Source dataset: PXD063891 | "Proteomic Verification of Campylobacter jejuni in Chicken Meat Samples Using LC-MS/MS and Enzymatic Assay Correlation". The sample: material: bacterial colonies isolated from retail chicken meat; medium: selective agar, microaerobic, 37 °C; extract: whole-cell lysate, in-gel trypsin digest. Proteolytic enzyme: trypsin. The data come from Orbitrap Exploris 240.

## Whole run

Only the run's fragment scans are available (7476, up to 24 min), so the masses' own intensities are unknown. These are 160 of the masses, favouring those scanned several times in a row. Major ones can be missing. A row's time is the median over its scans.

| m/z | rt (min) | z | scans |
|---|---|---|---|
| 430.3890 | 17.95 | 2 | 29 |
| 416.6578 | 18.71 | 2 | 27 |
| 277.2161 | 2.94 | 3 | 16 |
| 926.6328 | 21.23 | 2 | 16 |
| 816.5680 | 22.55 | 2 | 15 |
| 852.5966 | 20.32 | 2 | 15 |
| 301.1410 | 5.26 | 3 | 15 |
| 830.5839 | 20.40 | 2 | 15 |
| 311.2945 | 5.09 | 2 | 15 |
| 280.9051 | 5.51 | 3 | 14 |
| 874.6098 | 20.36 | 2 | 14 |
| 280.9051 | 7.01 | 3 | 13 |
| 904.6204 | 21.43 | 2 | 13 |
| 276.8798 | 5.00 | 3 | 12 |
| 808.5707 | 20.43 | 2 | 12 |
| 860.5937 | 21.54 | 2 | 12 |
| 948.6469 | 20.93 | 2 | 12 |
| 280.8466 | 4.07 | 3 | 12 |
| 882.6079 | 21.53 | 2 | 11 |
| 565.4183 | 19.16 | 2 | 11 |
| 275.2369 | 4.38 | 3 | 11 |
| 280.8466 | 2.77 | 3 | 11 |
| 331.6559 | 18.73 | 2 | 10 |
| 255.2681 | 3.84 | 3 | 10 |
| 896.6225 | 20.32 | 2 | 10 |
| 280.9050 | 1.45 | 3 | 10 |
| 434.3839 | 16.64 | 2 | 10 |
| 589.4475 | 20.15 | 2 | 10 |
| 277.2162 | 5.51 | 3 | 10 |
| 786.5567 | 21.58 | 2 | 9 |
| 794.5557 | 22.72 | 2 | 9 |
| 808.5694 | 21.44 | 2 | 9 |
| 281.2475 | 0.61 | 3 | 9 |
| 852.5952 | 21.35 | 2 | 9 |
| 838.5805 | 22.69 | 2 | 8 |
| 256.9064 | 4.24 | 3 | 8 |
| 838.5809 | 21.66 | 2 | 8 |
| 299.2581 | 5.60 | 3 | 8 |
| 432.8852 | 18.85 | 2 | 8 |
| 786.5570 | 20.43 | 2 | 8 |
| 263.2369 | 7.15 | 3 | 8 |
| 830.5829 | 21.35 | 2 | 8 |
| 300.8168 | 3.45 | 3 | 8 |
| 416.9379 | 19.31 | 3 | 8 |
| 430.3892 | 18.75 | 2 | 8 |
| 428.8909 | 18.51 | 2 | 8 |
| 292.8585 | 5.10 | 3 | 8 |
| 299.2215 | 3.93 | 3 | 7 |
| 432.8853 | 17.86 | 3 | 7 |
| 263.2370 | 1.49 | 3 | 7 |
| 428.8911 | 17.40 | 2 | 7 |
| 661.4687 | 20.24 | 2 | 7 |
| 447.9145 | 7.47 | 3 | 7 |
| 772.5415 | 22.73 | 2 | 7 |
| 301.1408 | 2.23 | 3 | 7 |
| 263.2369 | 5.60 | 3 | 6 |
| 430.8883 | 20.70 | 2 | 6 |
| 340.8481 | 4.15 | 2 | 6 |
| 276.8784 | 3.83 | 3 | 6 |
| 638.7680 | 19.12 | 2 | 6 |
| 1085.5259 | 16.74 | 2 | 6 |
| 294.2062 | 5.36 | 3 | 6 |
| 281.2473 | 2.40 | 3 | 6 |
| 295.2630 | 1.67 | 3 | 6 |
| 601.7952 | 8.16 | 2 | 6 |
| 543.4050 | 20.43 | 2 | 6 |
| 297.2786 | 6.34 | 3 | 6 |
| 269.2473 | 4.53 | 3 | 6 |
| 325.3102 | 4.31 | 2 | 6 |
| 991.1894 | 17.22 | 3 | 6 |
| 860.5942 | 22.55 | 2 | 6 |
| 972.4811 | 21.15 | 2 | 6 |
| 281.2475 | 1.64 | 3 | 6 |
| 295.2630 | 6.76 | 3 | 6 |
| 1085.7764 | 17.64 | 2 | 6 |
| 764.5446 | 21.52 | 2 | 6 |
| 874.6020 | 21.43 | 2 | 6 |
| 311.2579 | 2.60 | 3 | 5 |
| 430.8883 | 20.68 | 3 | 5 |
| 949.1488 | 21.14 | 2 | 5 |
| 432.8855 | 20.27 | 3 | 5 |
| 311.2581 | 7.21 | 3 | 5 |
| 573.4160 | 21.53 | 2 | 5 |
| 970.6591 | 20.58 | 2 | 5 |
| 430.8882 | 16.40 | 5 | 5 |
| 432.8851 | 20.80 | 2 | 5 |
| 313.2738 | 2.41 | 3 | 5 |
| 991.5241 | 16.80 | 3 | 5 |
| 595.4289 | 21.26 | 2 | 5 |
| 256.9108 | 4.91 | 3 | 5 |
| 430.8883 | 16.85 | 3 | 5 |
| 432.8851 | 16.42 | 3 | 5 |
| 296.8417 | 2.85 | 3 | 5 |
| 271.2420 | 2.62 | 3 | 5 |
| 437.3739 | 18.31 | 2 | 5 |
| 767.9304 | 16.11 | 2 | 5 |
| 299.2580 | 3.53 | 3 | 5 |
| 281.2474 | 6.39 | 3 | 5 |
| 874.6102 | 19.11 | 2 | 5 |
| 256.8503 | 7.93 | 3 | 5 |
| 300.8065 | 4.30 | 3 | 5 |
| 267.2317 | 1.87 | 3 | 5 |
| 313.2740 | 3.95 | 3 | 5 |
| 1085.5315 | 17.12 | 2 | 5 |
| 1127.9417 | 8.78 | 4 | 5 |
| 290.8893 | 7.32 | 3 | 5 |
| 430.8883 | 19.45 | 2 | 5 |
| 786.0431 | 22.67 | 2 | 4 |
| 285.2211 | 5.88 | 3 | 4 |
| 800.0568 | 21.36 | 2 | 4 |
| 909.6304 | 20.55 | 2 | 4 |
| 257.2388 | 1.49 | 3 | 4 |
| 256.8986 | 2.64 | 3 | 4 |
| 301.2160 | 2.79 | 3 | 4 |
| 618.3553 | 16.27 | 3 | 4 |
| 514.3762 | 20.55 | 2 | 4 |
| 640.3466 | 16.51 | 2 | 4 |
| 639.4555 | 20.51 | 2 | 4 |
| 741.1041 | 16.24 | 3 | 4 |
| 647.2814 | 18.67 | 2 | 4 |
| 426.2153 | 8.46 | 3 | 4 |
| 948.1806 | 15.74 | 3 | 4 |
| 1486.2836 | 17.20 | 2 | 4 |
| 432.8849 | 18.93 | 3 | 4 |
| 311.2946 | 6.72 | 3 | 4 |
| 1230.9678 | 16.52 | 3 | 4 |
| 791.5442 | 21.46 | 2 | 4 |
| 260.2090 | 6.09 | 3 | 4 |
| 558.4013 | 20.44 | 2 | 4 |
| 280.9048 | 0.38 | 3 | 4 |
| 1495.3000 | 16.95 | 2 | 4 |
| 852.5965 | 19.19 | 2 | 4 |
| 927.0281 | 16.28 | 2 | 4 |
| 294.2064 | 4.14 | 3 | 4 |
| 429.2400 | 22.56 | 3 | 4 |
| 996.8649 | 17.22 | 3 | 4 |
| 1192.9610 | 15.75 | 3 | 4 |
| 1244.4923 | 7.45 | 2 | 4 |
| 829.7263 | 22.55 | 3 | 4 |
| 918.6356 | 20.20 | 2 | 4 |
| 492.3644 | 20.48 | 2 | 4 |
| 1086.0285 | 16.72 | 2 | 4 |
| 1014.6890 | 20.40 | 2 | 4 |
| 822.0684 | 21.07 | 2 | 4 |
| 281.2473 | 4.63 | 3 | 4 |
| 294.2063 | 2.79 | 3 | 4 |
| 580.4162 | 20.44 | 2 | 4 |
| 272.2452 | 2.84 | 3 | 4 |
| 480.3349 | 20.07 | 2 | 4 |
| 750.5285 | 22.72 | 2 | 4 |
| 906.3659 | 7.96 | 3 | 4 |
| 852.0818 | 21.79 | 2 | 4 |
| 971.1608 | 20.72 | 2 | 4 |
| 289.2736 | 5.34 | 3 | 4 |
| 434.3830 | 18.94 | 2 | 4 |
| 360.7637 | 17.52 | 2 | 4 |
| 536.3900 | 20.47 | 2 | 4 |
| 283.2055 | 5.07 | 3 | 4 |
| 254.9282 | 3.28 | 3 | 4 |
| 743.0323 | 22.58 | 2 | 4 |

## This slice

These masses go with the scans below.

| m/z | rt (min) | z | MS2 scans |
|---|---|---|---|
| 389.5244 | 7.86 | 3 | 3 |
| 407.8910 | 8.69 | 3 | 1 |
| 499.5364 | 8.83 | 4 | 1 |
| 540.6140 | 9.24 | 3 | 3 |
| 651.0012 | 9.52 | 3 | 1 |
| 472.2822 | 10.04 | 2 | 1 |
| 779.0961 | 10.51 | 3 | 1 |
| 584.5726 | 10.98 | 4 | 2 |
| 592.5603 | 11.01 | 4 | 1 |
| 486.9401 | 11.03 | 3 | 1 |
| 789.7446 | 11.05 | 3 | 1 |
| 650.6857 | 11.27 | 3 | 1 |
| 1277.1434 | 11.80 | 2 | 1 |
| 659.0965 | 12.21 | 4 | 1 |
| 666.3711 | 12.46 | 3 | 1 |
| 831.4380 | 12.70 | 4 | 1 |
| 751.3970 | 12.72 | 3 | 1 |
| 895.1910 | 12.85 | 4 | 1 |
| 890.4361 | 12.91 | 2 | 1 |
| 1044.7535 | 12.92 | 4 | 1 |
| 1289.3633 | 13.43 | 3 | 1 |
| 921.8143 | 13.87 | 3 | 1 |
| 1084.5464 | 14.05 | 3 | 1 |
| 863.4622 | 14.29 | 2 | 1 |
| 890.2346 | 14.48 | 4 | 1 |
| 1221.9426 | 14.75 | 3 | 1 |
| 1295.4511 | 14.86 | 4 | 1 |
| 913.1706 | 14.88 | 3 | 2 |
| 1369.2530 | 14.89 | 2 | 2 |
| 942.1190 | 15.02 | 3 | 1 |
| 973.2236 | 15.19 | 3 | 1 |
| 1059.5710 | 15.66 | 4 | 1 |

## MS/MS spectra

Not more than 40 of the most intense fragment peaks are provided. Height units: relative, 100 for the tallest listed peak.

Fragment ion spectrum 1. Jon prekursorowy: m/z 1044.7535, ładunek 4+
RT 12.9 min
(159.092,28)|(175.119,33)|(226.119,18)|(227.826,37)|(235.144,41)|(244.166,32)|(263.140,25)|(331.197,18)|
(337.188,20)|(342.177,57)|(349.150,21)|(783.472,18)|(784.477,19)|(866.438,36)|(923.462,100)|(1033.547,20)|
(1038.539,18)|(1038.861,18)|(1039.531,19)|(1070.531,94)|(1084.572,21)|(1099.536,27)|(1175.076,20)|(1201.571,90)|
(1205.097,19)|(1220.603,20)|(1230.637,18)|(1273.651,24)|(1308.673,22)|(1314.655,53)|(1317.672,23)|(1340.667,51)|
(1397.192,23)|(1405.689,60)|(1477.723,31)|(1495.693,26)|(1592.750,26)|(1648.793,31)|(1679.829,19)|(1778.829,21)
Marked peaks: 923.462 = y9; 1070.531 = y10; 1201.571 = y11; 1405.689 = y25²⁺; 1314.655 = y12; 235.144 = a2; 866.438 = y8; 244.166 = y2; 1477.723 = y13; 1592.750 = y14; 263.140 = b2; 349.150 = int YGQ; 226.119 = int GAP; 331.197 = y3
Putative IDs:
  VYGQASFGAPAMSVPHLDTRVVDGQDYLMFGPYAGFSPK: 90%

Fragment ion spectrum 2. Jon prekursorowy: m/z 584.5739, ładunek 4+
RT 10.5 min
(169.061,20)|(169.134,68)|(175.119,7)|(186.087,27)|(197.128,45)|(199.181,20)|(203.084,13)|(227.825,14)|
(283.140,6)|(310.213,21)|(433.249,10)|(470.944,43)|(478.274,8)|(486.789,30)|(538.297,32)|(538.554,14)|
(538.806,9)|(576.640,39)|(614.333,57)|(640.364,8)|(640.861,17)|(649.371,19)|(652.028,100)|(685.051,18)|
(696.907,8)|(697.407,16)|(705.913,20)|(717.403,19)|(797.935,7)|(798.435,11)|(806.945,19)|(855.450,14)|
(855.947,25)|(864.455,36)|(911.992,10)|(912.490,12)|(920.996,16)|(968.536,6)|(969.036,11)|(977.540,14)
Marked peaks: 652.028 = y17³⁺; 169.134 = int PV-CO; 614.333 = y16³⁺; 197.128 = int PV; 470.944 = y12³⁺; 576.640 = y15³⁺; 864.455 = y15²⁺; 538.297 = y14³⁺; 486.789 = y8²⁺; 186.087 = b2; 855.947 = y15-NH3²⁺; 310.213 = int PVL; 705.913 = y12²⁺; 169.061 = b2-NH3; 806.945 = y14²⁺; 649.371 = y11²⁺; 717.403 = y19³⁺; 685.051 = y18³⁺; 640.861 = y11-NH3²⁺; 920.996 = y16²⁺; 855.450 = y15-H2O²⁺; 977.540 = y17²⁺; 912.490 = y16-NH3²⁺; 969.036 = y17-H2O²⁺ iso1; 798.435 = y14-NH3²⁺; 911.992 = y16-H2O²⁺; 433.249 = y11³⁺; 696.907 = y12-H2O²⁺; 640.364 = y11-H2O²⁺; 797.935 = y14-H2O²⁺; 175.119 = y1; 968.536 = y17-H2O²⁺; 283.140 = b3
Putative IDs:
  ANPVLIDSDLPIDERGRVTVR: 99%

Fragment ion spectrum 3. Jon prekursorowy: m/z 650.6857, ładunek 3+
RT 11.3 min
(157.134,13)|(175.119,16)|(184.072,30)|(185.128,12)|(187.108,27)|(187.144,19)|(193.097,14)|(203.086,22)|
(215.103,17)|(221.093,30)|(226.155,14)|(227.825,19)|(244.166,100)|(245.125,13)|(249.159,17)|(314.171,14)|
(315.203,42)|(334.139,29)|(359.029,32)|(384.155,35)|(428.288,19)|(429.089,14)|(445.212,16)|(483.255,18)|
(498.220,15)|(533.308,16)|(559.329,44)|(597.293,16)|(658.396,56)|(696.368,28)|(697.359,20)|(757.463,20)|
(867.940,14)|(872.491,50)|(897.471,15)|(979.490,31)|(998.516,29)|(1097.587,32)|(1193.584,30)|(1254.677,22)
Marked peaks: 244.166 = y2; 658.396 = y6; 872.491 = y8; 559.329 = y5; 315.203 = y3; 384.155 = b3; 979.490 = b9; 1193.584 = b11; 221.093 = b2; 696.368 = b6; 187.108 = int VD-CO; 1254.677 = y12; 757.463 = y7; 428.288 = y4; 215.103 = int VD; 445.212 = int DVVM; 597.293 = b11²⁺; 498.220 = int PEGVD; 193.097 = a2; 314.171 = int VDV; 226.155 = y2-H2O; 157.134 = int IA-CO; 185.128 = int IA
Putative IDs:
  YGYIKAPEGVDVVMIAPK: 99%

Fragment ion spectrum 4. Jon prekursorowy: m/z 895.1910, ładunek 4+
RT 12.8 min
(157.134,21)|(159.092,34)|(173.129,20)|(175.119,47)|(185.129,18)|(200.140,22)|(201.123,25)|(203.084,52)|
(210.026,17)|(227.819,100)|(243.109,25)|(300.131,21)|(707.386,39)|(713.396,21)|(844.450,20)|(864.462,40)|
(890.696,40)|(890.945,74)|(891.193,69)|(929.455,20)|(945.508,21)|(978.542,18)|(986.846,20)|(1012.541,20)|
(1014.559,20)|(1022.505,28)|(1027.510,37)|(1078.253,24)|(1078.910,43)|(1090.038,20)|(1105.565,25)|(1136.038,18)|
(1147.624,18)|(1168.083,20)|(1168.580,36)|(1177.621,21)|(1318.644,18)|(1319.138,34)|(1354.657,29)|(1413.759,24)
Marked peaks: 890.945 = precursor-H2O⁴⁺ iso1; 891.193 = precursor-H2O⁴⁺ iso2; 175.119 = y1; 890.696 = precursor-H2O⁴⁺; 1168.580 = y22²⁺ iso1; 243.109 = b2; 300.131 = b3; 1090.038 = y20²⁺; 1168.083 = y22²⁺
Putative IDs:
  NQGLTPFLADDAGVDSGLMIAHYTQAAMVSEAKR: 60%

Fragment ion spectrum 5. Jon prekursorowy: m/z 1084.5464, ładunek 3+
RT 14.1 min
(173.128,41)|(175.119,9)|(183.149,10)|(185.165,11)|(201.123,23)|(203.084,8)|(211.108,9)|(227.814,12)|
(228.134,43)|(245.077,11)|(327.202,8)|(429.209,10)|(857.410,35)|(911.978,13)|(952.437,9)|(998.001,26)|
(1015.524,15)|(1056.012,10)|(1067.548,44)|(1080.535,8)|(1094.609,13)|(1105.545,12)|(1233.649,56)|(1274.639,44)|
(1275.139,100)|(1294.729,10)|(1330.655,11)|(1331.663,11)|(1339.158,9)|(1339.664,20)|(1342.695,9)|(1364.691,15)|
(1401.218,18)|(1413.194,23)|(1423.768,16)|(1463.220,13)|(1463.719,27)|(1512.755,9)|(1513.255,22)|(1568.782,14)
Marked peaks: 1275.139 = y23²⁺ iso1; 1274.639 = y23²⁺; 228.134 = b2; 1463.719 = y26²⁺ iso1; 998.001 = y18²⁺; 1513.255 = y27²⁺ iso1; 1339.664 = y24²⁺ iso1; 1463.220 = y26²⁺; 911.978 = y16²⁺; 1330.655 = y24-NH3²⁺; 1512.755 = y27²⁺; 175.119 = y1; 1339.158 = y24²⁺; 211.108 = b2-NH3; 327.202 = b3
Putative IDs:
  VQVTFEPLEVDGDTIYEFENAITGGRVPR: 90%

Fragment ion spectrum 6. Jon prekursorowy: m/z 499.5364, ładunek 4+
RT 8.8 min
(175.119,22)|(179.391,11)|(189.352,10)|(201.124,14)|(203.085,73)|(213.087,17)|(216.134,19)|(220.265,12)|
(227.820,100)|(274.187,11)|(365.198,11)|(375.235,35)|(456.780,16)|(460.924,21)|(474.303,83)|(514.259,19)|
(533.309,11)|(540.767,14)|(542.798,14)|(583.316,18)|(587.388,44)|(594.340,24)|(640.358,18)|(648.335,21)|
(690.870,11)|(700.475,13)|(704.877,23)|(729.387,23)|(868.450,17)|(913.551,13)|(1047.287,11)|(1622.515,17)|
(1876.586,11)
Marked peaks: 474.303 = y4; 587.388 = y5; 375.235 = y3; 704.877 = b12²⁺; 729.387 = b6; 175.119 = y1; 648.335 = b11²⁺; 514.259 = int IERD; 216.134 = b2; 213.087 = int DP; 456.780 = y8²⁺; 201.124 = int VT; 700.475 = y6; 274.187 = y2; 365.198 = b6²⁺
Putative IDs:
  SKIERDPEKPDIIVTVR: 99%

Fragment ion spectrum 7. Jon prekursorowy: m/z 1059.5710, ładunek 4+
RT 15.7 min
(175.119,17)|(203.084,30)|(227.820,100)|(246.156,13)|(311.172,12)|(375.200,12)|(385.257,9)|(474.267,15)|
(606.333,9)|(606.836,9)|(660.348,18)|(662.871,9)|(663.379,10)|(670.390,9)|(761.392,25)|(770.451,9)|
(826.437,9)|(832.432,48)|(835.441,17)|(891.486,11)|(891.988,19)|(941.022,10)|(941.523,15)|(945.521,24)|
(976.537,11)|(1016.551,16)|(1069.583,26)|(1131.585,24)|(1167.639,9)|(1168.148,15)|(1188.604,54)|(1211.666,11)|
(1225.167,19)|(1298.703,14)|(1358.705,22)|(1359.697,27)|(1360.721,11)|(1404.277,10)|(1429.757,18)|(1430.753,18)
Marked peaks: 1188.604 = y11; 832.432 = y7; 761.392 = y6; 1131.585 = y10; 945.521 = y8; 1358.705 = y13; 891.988 = b15²⁺ iso1; 1430.753 = b26-NH3²⁺; 660.348 = y5; 1429.757 = y14; 175.119 = y1; 1016.551 = y9; 941.523 = b16²⁺ iso1; 474.267 = y4; 246.156 = y2; 375.200 = y3; 311.172 = int PVN; 1211.666 = b10; 891.486 = b15²⁺; 976.537 = b17²⁺; 941.022 = b16²⁺; 663.379 = b11²⁺ iso1; 826.437 = b14-NH3²⁺; 670.390 = int PVNFLV; 606.836 = b10²⁺ iso1; 662.871 = b11²⁺; 606.333 = b10²⁺
Putative IDs:
  FFHKNPDLVLIDTQLVANAPVNFLVAGIGDALATWVEAR: 90%

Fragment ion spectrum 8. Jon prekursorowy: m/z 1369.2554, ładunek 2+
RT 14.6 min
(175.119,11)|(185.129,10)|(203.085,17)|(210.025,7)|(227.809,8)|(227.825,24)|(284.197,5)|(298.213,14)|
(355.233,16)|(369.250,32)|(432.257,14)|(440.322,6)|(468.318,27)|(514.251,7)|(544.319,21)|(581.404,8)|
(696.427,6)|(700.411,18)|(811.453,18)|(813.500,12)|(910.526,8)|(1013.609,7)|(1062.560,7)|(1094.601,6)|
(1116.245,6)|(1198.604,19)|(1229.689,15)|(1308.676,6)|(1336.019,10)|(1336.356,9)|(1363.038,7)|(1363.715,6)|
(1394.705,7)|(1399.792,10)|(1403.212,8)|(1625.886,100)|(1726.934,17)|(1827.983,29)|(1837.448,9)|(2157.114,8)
Marked peaks: 1625.886 = y16; 369.250 = b4; 1827.983 = y18; 468.318 = b5; 544.319 = y5; 811.453 = b8; 700.411 = y7; 1726.934 = y17; 1229.689 = y12; 298.213 = b3; 813.500 = y8; 175.119 = y1; 1399.792 = y14; 185.129 = b2; 581.404 = b6; 910.526 = b9; 2157.114 = y21; 1013.609 = y10; 1094.601 = b11-H2O; 696.427 = b7; 440.322 = a5; 284.197 = int IAV
Putative IDs:
  AIIAVLDDVTTPEGLSETVLGVGQALR: 99%

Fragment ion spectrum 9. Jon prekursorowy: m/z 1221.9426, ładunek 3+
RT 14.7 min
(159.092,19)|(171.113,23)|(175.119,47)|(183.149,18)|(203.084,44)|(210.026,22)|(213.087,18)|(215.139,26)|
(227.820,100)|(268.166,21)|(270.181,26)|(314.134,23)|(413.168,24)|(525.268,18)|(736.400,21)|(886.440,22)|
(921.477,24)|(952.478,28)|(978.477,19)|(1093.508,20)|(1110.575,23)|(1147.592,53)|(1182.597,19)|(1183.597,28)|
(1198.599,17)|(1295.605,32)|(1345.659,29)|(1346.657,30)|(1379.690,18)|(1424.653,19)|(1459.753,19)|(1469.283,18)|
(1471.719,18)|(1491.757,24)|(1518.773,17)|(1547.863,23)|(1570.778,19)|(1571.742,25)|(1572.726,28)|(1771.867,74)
Marked peaks: 1771.867 = y15; 175.119 = y1; 1346.657 = y11 iso1; 1345.659 = y11; 952.478 = b9; 1183.597 = y10 iso1; 921.477 = y8; 314.134 = int PTD; 886.440 = y15²⁺; 736.400 = y6; 1182.597 = y10; 1379.690 = b13; 525.268 = b5
Putative IDs:
  ANPELAEQVAENLGTELLPTDIYNFANGEIYVR: 90%

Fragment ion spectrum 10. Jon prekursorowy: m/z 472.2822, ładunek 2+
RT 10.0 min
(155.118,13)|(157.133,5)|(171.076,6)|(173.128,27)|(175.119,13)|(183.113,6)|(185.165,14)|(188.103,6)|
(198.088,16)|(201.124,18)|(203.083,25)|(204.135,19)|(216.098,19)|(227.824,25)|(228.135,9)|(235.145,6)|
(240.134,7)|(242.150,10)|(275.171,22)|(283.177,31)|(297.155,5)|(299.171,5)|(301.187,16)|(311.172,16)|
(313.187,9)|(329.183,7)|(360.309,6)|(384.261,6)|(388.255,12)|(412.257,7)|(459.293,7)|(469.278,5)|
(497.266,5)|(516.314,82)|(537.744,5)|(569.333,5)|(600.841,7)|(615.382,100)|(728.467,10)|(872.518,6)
Marked peaks: 615.382 = y7; 516.314 = y6; 173.128 = int SI-CO; 275.171 = y3; 216.098 = b3; 204.135 = y2; 201.124 = int SI; 198.088 = b3-H2O; 311.172 = b4-H2O; 301.187 = a4; 388.255 = y4; 242.150 = int GAL; 728.467 = y8; 313.187 = int GALA; 228.135 = int VGA; 329.183 = b4; 459.293 = y5; 188.103 = a3; 872.518 = y10; 183.113 = int SI-H2O
Putative IDs:
  AGSIVGALAGK: 99%

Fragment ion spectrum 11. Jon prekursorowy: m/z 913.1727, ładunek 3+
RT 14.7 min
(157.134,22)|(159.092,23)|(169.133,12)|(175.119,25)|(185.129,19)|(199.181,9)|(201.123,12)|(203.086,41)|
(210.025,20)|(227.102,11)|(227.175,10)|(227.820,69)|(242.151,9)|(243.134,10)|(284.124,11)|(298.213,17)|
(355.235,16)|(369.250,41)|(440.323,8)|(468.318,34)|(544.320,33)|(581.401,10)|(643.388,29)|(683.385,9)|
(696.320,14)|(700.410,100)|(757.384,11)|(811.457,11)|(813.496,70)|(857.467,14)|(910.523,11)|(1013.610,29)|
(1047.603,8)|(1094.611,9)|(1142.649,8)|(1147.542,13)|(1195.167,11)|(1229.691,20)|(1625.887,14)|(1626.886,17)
The same neutral mass as scan 8, at another charge and at about the same time. Recurring here: that scan's b9, y1, y5, y7, y8, y10, y12 and y16.
Marked peaks: 700.410 = y7; 813.496 = y8; 369.250 = b4; 468.318 = b5; 544.320 = y5; 643.388 = y6; 1013.610 = y10; 175.119 = y1; 157.134 = a2; 1229.691 = y12; 185.129 = b2; 1626.886 = y16 iso1; 298.213 = b3; 1625.887 = y16; 201.123 = int VT; 284.124 = int PEG; 910.523 = b9; 811.457 = b8; 227.102 = int PE; 227.175 = int II; 581.401 = b6; 199.181 = int II-CO; 683.385 = y7-NH3; 1094.611 = b11-H2O; 440.323 = a5; 1142.649 = y11
Putative IDs:
  AIIAVLDDVTTPEGLSETVLGVGQALR: 99%

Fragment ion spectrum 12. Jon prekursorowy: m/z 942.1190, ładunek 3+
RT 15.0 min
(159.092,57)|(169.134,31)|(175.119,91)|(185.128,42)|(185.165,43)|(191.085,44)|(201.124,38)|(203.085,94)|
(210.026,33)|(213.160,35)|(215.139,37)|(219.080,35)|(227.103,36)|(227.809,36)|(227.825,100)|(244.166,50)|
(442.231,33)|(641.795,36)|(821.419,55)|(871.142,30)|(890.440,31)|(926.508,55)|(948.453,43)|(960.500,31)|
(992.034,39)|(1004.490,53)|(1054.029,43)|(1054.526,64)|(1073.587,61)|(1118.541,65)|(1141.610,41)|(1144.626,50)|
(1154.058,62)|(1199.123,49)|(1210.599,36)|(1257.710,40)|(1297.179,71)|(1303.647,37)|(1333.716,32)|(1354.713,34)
Marked peaks: 175.119 = y1; 1118.541 = y19²⁺; 1054.526 = y18²⁺ iso1; 1154.058 = y20²⁺; 159.092 = imm(W); 1004.490 = y17²⁺; 191.085 = a2; 1054.029 = y18²⁺; 1303.647 = y23²⁺; 1210.599 = y21²⁺; 641.795 = y10²⁺; 219.080 = b2; 890.440 = y15²⁺
Putative IDs:
  SMADLAEVLDVIVADDTETRGDFWR: 90%

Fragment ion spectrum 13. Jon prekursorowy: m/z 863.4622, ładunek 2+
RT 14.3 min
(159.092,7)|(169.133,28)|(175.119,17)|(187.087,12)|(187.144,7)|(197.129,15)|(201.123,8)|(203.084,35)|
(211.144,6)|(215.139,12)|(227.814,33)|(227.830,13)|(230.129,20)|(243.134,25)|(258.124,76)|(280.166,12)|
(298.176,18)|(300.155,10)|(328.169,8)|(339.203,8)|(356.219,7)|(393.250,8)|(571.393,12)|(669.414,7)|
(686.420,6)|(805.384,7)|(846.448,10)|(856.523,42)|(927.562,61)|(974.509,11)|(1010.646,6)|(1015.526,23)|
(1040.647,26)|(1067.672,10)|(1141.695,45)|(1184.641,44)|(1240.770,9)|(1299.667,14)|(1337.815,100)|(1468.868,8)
Marked peaks: 1184.641 = y10; 243.134 = b2; 175.119 = y1; 1299.667 = y11; 215.139 = a2; 974.509 = y8; 846.448 = y7; 159.092 = imm(W); 356.219 = b3
Putative IDs:
  LELADPLQALWDVSR: 99%

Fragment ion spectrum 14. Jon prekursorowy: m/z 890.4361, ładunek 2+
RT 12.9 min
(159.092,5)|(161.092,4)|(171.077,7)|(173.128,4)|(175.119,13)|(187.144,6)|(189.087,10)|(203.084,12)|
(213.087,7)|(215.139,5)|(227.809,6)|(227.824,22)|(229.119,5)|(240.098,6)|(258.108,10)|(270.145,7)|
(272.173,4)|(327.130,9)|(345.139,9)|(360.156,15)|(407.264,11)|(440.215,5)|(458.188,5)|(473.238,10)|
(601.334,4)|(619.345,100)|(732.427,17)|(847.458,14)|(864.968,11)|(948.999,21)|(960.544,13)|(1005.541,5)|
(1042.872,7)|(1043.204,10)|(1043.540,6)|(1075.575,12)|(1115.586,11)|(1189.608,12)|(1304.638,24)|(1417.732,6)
Marked peaks: 619.345 = y5; 1304.638 = y11; 732.427 = y6; 360.156 = int PDF; 847.458 = y7; 960.544 = y8; 1189.608 = y10; 1075.575 = y9; 407.264 = y3; 258.108 = b3-H2O; 189.087 = b2; 473.238 = int IPDF; 345.139 = b4-H2O; 213.087 = int PD; 171.077 = b2-H2O; 1417.732 = y12; 229.119 = int LD; 458.188 = int LDND; 161.092 = a2; 601.334 = y5-H2O
Putative IDs:
  STSSLDNDLDIPDFLK: 99%

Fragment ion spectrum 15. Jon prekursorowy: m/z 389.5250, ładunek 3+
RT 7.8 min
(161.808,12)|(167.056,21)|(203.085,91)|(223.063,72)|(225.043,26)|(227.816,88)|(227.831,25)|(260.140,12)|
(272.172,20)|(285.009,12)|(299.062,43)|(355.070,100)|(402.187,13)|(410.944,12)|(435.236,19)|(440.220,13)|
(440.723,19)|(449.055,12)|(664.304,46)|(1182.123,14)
Marked peaks: 664.304 = y5; 272.172 = y2; 435.236 = y3; 440.220 = y7²⁺; 260.140 = a2
Putative IDs:
  TWSKNDYPR: 99%

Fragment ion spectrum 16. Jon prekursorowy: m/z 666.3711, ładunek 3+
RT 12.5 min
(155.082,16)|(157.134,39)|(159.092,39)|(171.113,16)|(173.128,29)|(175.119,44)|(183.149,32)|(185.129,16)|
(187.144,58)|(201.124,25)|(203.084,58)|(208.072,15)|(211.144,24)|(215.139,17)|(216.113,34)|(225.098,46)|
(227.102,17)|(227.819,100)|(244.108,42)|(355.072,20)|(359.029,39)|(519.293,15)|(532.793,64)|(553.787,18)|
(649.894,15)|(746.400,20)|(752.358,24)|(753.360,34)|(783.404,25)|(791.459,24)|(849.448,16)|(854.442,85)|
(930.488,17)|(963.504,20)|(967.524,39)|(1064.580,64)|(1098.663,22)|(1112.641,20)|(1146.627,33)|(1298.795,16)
Marked peaks: 175.119 = y1; 244.108 = b2; 159.092 = imm(W); 216.113 = a2; 791.459 = y14²⁺; 1098.663 = y10; 649.894 = y12²⁺
Putative IDs:
  GWATPWTVGAEKQILALR: 90%

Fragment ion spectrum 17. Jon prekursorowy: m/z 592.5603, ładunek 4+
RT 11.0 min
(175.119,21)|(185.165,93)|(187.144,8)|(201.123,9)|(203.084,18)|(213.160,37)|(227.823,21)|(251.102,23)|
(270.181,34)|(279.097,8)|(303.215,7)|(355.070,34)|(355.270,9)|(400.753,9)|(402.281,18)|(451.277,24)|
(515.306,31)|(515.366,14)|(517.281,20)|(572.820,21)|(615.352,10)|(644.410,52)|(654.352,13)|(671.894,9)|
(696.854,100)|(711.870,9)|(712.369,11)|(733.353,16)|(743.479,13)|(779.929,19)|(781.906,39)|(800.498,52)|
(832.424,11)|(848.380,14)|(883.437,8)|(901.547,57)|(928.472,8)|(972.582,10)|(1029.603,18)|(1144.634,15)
Marked peaks: 185.165 = a2; 901.547 = y8; 800.498 = y7; 644.410 = y5; 213.160 = b2; 515.306 = y10²⁺; 451.277 = y8²⁺; 251.102 = int DY-CO; 572.820 = y11²⁺; 175.119 = y1; 402.281 = y3; 1029.603 = y10; 1144.634 = y11; 515.366 = y4; 654.352 = y12²⁺; 743.479 = y6; 832.424 = b8; 712.369 = y13²⁺ iso1; 972.582 = y9; 711.870 = y13²⁺; 400.753 = y7²⁺; 279.097 = int DY; 928.472 = b9-NH3; 303.215 = y2
Putative IDs:
  VLDGKDFGLDYDGATGVEIVKR: 99%

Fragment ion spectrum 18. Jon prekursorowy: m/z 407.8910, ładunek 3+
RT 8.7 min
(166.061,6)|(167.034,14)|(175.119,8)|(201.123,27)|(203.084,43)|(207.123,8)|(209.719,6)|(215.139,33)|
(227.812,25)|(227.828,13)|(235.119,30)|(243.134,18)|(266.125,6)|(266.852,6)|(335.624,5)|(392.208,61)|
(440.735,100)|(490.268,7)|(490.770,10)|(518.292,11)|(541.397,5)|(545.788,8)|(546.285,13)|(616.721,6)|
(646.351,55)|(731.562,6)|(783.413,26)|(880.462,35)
Marked peaks: 440.735 = y7²⁺; 392.208 = y6²⁺; 646.351 = y5; 880.462 = y7; 215.139 = a2; 235.119 = int PH; 783.413 = y6; 243.134 = b2; 518.292 = y4; 207.123 = int PH-CO; 545.788 = y9-H2O²⁺; 175.119 = y1; 490.268 = y8²⁺; 266.125 = int HQ
Putative IDs:
  IEVPHQELTR: 99%

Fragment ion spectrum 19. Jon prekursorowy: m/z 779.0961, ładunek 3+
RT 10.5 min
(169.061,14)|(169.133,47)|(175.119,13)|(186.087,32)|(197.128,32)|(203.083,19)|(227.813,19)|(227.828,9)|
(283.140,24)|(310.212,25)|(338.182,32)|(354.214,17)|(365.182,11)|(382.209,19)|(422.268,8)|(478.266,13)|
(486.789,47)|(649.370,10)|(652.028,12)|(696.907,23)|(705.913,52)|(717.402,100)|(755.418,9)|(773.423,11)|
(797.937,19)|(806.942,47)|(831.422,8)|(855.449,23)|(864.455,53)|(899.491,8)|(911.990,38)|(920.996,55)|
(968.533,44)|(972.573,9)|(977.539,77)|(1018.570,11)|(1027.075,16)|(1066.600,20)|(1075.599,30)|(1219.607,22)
The same neutral mass as scan 2, in a different charge state and at about the same time. The peaks in common include scan 2's y8²⁺, y11²⁺, y12²⁺, y14²⁺, y15²⁺, y16²⁺, y17²⁺ and y19³⁺.
Marked peaks: 717.402 = y19³⁺; 977.539 = y17²⁺; 920.996 = y16²⁺; 864.455 = y15²⁺; 705.913 = y12²⁺; 169.133 = int PV-CO; 486.789 = y8²⁺; 806.942 = y14²⁺; 968.533 = y17-H2O²⁺; 911.990 = y16-H2O²⁺; 197.128 = int PV; 186.087 = b2; 1075.599 = y19²⁺; 310.212 = int PVL; 283.140 = b3; 855.449 = y15-H2O²⁺; 696.907 = y12-H2O²⁺; 1066.600 = y19-H2O²⁺; 382.209 = b4; 797.937 = y14-H2O²⁺; 354.214 = a4; 1027.075 = y18²⁺; 169.061 = b2-NH3; 478.266 = b5-NH3; 175.119 = y1; 365.182 = b4-NH3; 1018.570 = y18-NH3²⁺; 773.423 = precursor-NH3³⁺; 649.370 = y11²⁺; 755.418 = y20³⁺; 972.573 = y8; 422.268 = y7²⁺
Putative IDs:
  ANPVLIDSDLPIDERGRVTVR: 99%

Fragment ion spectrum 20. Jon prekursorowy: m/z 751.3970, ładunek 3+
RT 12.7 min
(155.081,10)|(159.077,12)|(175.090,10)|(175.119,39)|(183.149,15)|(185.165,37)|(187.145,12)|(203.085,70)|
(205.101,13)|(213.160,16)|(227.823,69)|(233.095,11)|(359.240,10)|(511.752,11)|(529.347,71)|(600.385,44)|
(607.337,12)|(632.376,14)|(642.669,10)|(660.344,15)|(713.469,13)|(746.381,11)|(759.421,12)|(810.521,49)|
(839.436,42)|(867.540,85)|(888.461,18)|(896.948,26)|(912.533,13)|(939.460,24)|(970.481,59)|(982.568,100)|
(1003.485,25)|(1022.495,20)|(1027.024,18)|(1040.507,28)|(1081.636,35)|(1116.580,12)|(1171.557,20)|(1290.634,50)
Marked peaks: 982.568 = y10; 867.540 = y9; 529.347 = y5; 810.521 = y8; 600.385 = y6; 175.119 = y1; 1081.636 = y11; 1040.507 = b10; 939.460 = b9; 1171.557 = b11; 1022.495 = b10-H2O; 713.469 = y7; 205.101 = int TM-CO; 159.077 = b2; 233.095 = int TM; 511.752 = b10-H2O²⁺; 359.240 = y3; 155.081 = int GP
Putative IDs:
  SAFGKEYGVTMVDGPLAGLLAR: 99%

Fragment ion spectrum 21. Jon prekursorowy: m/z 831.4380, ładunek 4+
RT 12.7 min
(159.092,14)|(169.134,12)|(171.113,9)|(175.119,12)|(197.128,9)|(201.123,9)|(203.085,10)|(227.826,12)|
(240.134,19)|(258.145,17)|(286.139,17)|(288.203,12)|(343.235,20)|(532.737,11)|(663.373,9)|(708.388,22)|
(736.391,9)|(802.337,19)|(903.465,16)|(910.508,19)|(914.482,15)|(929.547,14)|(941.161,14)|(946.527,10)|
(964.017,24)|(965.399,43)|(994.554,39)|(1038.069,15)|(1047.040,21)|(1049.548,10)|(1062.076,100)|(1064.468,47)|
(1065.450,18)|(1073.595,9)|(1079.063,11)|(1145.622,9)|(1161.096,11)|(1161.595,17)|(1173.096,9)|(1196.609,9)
Marked peaks: 1064.468 = b9; 965.399 = b8; 994.554 = y19²⁺; 802.337 = b7; 910.508 = y17²⁺; 1038.069 = y20²⁺; 159.092 = imm(W); 929.547 = y8; 532.737 = b9²⁺; 663.373 = y19³⁺; 1073.595 = y21²⁺
Putative IDs:
  ASHEVDYYVIASPAGPYFAGGIKPVSIWLSK: 90%

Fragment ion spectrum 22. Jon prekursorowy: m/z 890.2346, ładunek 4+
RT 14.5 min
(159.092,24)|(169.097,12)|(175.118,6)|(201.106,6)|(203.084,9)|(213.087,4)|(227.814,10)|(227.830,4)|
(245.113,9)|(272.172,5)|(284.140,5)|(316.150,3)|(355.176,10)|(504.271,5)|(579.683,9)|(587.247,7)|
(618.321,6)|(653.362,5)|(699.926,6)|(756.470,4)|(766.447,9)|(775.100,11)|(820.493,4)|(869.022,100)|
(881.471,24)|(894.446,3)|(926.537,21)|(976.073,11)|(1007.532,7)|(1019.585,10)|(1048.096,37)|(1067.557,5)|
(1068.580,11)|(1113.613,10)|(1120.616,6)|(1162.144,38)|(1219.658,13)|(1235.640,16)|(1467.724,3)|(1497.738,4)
Marked peaks: 869.022 = y16²⁺; 1162.144 = y22²⁺; 1048.096 = y20²⁺; 159.092 = imm(W); 926.537 = y17²⁺; 1235.640 = b11; 1219.658 = y23²⁺; 169.097 = b2; 775.100 = y22³⁺; 976.073 = y18²⁺; 1068.580 = y30³⁺; 1113.613 = y21²⁺; 1019.585 = y19²⁺; 355.176 = b3; 579.683 = y16³⁺; 587.247 = int PMGSVD; 1007.532 = b9; 1120.616 = b10; 175.118 = y1; 618.321 = b11²⁺; 699.926 = y13²⁺; 504.271 = b9²⁺; 284.140 = int PW; 653.362 = int PGKEQL; 756.470 = y14²⁺; 213.087 = int DP; 820.493 = y15²⁺; 894.446 = b8
Putative IDs:
  APWPGKEQLIDPMGSVDPQLLASVAAVLTEIRR: 99%

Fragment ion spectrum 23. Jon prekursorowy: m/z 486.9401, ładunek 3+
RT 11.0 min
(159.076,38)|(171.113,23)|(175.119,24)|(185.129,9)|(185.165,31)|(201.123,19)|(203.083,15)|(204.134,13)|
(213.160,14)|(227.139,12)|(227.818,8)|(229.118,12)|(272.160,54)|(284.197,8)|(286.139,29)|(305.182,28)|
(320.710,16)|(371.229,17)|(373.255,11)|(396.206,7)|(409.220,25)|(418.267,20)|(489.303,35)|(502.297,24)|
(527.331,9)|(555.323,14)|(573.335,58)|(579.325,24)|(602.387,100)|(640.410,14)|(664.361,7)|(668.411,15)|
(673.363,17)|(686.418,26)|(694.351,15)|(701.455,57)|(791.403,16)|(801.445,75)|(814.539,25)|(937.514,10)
Marked peaks: 286.139 = int DGL; 409.220 = y3; 579.325 = y5; 175.119 = y1; 171.113 = b2; 673.363 = y12²⁺; 791.403 = y7; 694.351 = y6; 668.411 = b6; 640.410 = a6; 555.323 = b5; 937.514 = b9; 527.331 = a5; 664.361 = y12-H2O²⁺; 396.206 = y7²⁺
Putative IDs:
  IGVREIPDGLFSR: 99%
Likely co-fragmented peptide: SALVIALTGK, 2+, precursor 486.81. Ions: 159.076 = b2; 204.134 = y2; 272.160 = b3; 305.182 = y3; 371.229 = b4; 418.267 = y4; 489.303 = y5; 602.387 = y6; 701.455 = y7; 814.539 = y8

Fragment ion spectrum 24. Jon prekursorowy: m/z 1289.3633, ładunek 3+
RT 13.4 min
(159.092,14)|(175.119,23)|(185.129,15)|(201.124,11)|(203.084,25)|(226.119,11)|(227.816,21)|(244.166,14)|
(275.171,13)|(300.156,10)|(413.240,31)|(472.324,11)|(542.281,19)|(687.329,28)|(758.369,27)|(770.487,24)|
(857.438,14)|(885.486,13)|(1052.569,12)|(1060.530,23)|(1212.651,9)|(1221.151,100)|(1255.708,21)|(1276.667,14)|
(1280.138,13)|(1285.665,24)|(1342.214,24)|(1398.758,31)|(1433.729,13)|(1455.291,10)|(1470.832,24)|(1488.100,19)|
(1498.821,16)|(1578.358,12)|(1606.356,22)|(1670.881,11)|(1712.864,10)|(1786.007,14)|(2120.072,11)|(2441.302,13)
Marked peaks: 1221.151 = y22²⁺; 1398.758 = y25²⁺; 413.240 = b4; 770.487 = y7; 1470.832 = y13; 1342.214 = y24²⁺; 1285.665 = y23²⁺; 175.119 = y1; 1606.356 = y30²⁺; 1255.708 = y11; 1498.821 = y27²⁺; 185.129 = b2; 1786.007 = y16; 1276.667 = y23-H2O²⁺; 2441.302 = y22; 1052.569 = b11-H2O; 226.119 = int PQ; 1670.881 = y31²⁺; 472.324 = y4; 201.124 = int SI; 300.156 = int ALD; 1455.291 = y26²⁺
Putative IDs:
  LALDLEGGTSIILEPQVSEDTTISKEQLDQAVAIIR: 90%

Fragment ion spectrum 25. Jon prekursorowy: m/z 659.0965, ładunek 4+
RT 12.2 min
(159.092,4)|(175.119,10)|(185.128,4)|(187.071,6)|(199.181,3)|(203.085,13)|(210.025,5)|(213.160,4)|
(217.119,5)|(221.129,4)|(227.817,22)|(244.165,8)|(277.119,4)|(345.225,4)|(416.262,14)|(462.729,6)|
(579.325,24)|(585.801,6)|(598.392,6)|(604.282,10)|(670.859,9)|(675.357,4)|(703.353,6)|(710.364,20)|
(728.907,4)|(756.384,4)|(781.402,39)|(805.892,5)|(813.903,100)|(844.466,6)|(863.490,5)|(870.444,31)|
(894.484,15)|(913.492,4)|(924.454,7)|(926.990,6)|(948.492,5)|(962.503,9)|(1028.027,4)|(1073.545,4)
Marked peaks: 813.903 = b16²⁺; 781.402 = y7; 870.444 = b17²⁺; 579.325 = y5; 710.364 = y6; 894.484 = y8; 416.262 = y4; 203.085 = int AM; 604.282 = b6; 175.119 = y1; 670.859 = b13²⁺; 962.503 = b19²⁺; 187.071 = int GE; 926.990 = b18²⁺; 703.353 = b7; 345.225 = y3; 675.357 = a7; 185.128 = int IA; 1028.027 = b20²⁺; 756.384 = b15²⁺
Putative IDs:
  RGEGFGVPGIRVDGNDIIAMYAVAR: 99%

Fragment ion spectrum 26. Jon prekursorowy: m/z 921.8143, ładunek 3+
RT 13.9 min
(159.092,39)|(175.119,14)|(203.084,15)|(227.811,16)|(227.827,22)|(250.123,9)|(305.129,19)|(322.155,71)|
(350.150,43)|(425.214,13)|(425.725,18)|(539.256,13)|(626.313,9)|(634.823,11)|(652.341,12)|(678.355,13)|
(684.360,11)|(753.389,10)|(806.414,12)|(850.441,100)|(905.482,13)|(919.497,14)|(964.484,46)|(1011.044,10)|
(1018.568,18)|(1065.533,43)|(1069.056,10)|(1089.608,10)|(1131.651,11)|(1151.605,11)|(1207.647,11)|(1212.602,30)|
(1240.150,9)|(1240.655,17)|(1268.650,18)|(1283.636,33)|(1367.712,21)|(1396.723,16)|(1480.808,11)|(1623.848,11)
Marked peaks: 850.441 = y7; 322.155 = a2; 964.484 = y8; 1065.533 = y9; 350.150 = b2; 159.092 = imm(W); 1283.636 = y11; 1212.602 = y10; 1367.712 = b13; 425.725 = y7²⁺; 1268.650 = b12; 1240.655 = a12; 1396.723 = y12; 175.119 = y1; 539.256 = y4; 425.214 = y3; 652.341 = y5; 1480.808 = b14; 1623.848 = y15; 684.360 = b13²⁺; 1207.647 = y23²⁺; 634.823 = b12²⁺; 753.389 = y6
Putative IDs:
  WYIGGLIEHAGAVLAFTNPTINSYR: 99%

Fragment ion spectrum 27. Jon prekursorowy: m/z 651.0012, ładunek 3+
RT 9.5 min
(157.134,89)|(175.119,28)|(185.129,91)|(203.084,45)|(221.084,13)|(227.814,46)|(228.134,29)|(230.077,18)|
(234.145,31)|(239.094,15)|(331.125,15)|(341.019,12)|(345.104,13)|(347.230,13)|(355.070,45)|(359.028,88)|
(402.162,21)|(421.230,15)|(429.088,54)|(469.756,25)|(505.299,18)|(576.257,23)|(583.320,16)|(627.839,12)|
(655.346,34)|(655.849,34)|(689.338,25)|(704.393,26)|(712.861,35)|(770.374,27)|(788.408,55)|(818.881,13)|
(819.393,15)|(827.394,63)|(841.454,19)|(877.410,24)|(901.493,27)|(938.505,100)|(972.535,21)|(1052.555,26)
Marked peaks: none
Putative IDs: unknown

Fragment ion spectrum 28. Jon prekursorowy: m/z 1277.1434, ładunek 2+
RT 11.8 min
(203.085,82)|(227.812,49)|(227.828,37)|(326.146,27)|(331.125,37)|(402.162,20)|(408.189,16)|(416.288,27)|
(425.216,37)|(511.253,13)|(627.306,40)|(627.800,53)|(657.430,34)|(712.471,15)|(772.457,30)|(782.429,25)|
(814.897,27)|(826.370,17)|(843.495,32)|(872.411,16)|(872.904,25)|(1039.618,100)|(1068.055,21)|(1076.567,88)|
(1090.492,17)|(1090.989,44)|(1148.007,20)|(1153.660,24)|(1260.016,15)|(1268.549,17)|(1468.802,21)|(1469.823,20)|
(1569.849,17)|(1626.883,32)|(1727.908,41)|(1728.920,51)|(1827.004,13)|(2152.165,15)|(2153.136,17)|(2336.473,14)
Marked peaks: 1039.618 = y10; 1076.567 = y22²⁺; 1728.920 = y17 iso1; 1727.908 = y17; 425.216 = int PGGNV; 331.125 = b3; 657.430 = y6; 1626.883 = y16; 843.495 = y8; 772.457 = y7; 326.146 = int PGGN; 416.288 = y4; 1153.660 = y11; 1468.802 = y14; 1068.055 = y22-NH3²⁺; 402.162 = b4; 826.370 = b9; 1569.849 = y15; 511.253 = int PVADQ
Putative IDs:
  SNEAPGGNVTGTSDLNPVADQLGLVK: 99%

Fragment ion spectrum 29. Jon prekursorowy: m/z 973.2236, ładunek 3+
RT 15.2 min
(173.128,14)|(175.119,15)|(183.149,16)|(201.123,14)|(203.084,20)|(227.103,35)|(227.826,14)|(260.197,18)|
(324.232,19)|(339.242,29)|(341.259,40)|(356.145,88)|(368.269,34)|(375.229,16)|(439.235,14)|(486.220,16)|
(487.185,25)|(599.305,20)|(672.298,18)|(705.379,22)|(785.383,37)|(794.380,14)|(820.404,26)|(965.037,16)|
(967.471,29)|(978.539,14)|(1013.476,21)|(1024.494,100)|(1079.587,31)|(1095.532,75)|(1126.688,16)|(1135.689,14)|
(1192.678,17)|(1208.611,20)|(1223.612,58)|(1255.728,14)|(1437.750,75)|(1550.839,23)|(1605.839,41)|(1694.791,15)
Marked peaks: 1126.688 = y11; 1135.689 = b10; 439.235 = b4-H2O; 1255.728 = y12
Putative IDs:
  VQQTNKPLLIIAEDVEGEALAVLVLNK: 60%
Likely co-fragmented peptide: IAGEDIWPMPIPEEMLAGFDSTAADLK, 3+, precursor 973.14. Ions: 260.197 = y2; 486.220 = b5; 599.305 = b6; 705.379 = y7; 785.383 = b7; 820.404 = y8; 967.471 = y9; 1013.476 = b9; 1024.494 = y10; 1095.532 = y11; 1208.611 = y12; 1223.612 = b11; 1694.791 = y16

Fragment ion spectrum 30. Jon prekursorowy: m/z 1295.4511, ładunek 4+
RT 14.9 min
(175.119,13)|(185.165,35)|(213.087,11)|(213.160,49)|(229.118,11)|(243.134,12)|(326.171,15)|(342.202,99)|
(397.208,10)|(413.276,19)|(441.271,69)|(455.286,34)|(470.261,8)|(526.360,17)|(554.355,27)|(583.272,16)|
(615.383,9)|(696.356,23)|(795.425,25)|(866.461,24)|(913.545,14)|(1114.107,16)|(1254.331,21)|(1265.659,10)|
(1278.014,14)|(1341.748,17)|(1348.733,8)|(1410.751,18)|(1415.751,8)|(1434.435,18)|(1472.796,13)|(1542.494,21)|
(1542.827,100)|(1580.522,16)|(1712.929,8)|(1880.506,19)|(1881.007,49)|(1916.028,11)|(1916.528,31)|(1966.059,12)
Marked peaks: none
Putative IDs: none found

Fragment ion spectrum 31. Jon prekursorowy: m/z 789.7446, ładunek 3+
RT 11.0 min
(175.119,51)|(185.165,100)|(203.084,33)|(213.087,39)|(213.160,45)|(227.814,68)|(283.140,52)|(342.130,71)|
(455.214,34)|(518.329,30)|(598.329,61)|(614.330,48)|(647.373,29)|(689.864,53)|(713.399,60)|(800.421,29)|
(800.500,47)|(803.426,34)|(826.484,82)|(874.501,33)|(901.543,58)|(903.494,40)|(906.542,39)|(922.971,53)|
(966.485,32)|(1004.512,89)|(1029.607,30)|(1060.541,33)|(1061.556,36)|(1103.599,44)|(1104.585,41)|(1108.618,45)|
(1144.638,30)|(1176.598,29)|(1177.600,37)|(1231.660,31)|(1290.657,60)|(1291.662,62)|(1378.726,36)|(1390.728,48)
Same neutral mass as scan 17, in a different charge state and at about the same time. Shared peaks include that scan's b2, y1, y7, y8, y10 and y11.
Marked peaks: 185.165 = a2; 1291.662 = y12-NH3 iso1; 1290.657 = y12-NH3; 901.543 = y8; 175.119 = y1; 800.500 = y7; 213.160 = b2; 1060.541 = b10; 1029.607 = y10; 1144.638 = y11
Putative IDs:
  VLDGKDFGLDYDGATGVEIVKR: 90%

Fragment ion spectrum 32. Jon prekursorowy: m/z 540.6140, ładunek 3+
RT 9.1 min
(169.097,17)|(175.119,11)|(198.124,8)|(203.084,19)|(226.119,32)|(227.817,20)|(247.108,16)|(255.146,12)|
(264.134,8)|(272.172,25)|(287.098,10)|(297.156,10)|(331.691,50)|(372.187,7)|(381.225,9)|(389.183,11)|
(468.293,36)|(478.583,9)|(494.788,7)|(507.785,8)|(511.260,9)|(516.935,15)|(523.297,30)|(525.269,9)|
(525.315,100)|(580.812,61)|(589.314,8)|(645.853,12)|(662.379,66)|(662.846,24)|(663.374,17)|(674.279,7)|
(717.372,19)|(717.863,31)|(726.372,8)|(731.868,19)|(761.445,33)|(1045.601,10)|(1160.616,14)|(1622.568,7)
Marked peaks: 525.315 = y5; 662.379 = y6; 580.812 = y12²⁺; 331.691 = y6²⁺; 468.293 = y4; 761.445 = y7; 226.119 = int PQ; 717.863 = y14-NH3²⁺; 523.297 = y11²⁺; 272.172 = y2; 169.097 = b2; 516.935 = y15³⁺; 1160.616 = y12; 255.146 = y2-NH3; 175.119 = y1; 389.183 = int PQY; 297.156 = b3; 287.098 = int N[+0.9840]GGG; 381.225 = y7²⁺; 198.124 = int PQ-CO; 726.372 = y14²⁺; 494.788 = y10²⁺
Putative IDs:
  APQYN[+0.9840]GGGIVHGPVPR: 99%

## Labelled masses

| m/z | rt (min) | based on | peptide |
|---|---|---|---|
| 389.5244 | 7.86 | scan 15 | TWSKNDYPR |
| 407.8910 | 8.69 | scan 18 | IEVPHQELTR |
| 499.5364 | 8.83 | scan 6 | SKIERDPEKPDIIVTVR |
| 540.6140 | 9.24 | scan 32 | APQYN[+0.9840]GGGIVHGPVPR |
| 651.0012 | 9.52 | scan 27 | unlabelled |
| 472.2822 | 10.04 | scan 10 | AGSIVGALAGK |
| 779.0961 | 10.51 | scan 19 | ANPVLIDSDLPIDERGRVTVR |
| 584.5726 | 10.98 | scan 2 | ANPVLIDSDLPIDERGRVTVR |
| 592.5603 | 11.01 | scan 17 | VLDGKDFGLDYDGATGVEIVKR |
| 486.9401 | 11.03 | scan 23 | IGVREIPDGLFSR |
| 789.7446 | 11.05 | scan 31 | VLDGKDFGLDYDGATGVEIVKR |
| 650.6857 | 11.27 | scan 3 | YGYIKAPEGVDVVMIAPK |
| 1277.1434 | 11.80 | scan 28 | SNEAPGGNVTGTSDLNPVADQLGLVK |
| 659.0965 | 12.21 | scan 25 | RGEGFGVPGIRVDGNDIIAMYAVAR |
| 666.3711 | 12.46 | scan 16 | GWATPWTVGAEKQILALR |
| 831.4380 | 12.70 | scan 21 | ASHEVDYYVIASPAGPYFAGGIKPVSIWLSK |
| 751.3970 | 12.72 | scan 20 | SAFGKEYGVTMVDGPLAGLLAR |
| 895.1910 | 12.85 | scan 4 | NQGLTPFLADDAGVDSGLMIAHYTQAAMVSEAKR (uncertain) |
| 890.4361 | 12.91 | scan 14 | STSSLDNDLDIPDFLK |
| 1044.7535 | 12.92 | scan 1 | VYGQASFGAPAMSVPHLDTRVVDGQDYLMFGPYAGFSPK |
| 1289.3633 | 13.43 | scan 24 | LALDLEGGTSIILEPQVSEDTTISKEQLDQAVAIIR |
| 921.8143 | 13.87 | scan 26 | WYIGGLIEHAGAVLAFTNPTINSYR |
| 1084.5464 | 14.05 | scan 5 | VQVTFEPLEVDGDTIYEFENAITGGRVPR |
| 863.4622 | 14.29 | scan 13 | LELADPLQALWDVSR |
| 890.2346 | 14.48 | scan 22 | APWPGKEQLIDPMGSVDPQLLASVAAVLTEIRR |
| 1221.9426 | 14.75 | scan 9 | ANPELAEQVAENLGTELLPTDIYNFANGEIYVR |
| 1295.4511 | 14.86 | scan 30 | unlabelled |
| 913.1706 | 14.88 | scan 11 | AIIAVLDDVTTPEGLSETVLGVGQALR |
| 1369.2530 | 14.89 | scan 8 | AIIAVLDDVTTPEGLSETVLGVGQALR |
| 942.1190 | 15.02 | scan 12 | SMADLAEVLDVIVADDTETRGDFWR |
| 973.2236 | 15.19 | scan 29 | VQQTNKPLLIIAEDVEGEALAVLVLNK (uncertain) |
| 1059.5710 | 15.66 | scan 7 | FFHKNPDLVLIDTQLVANAPVNFLVAGIGDALATWVEAR |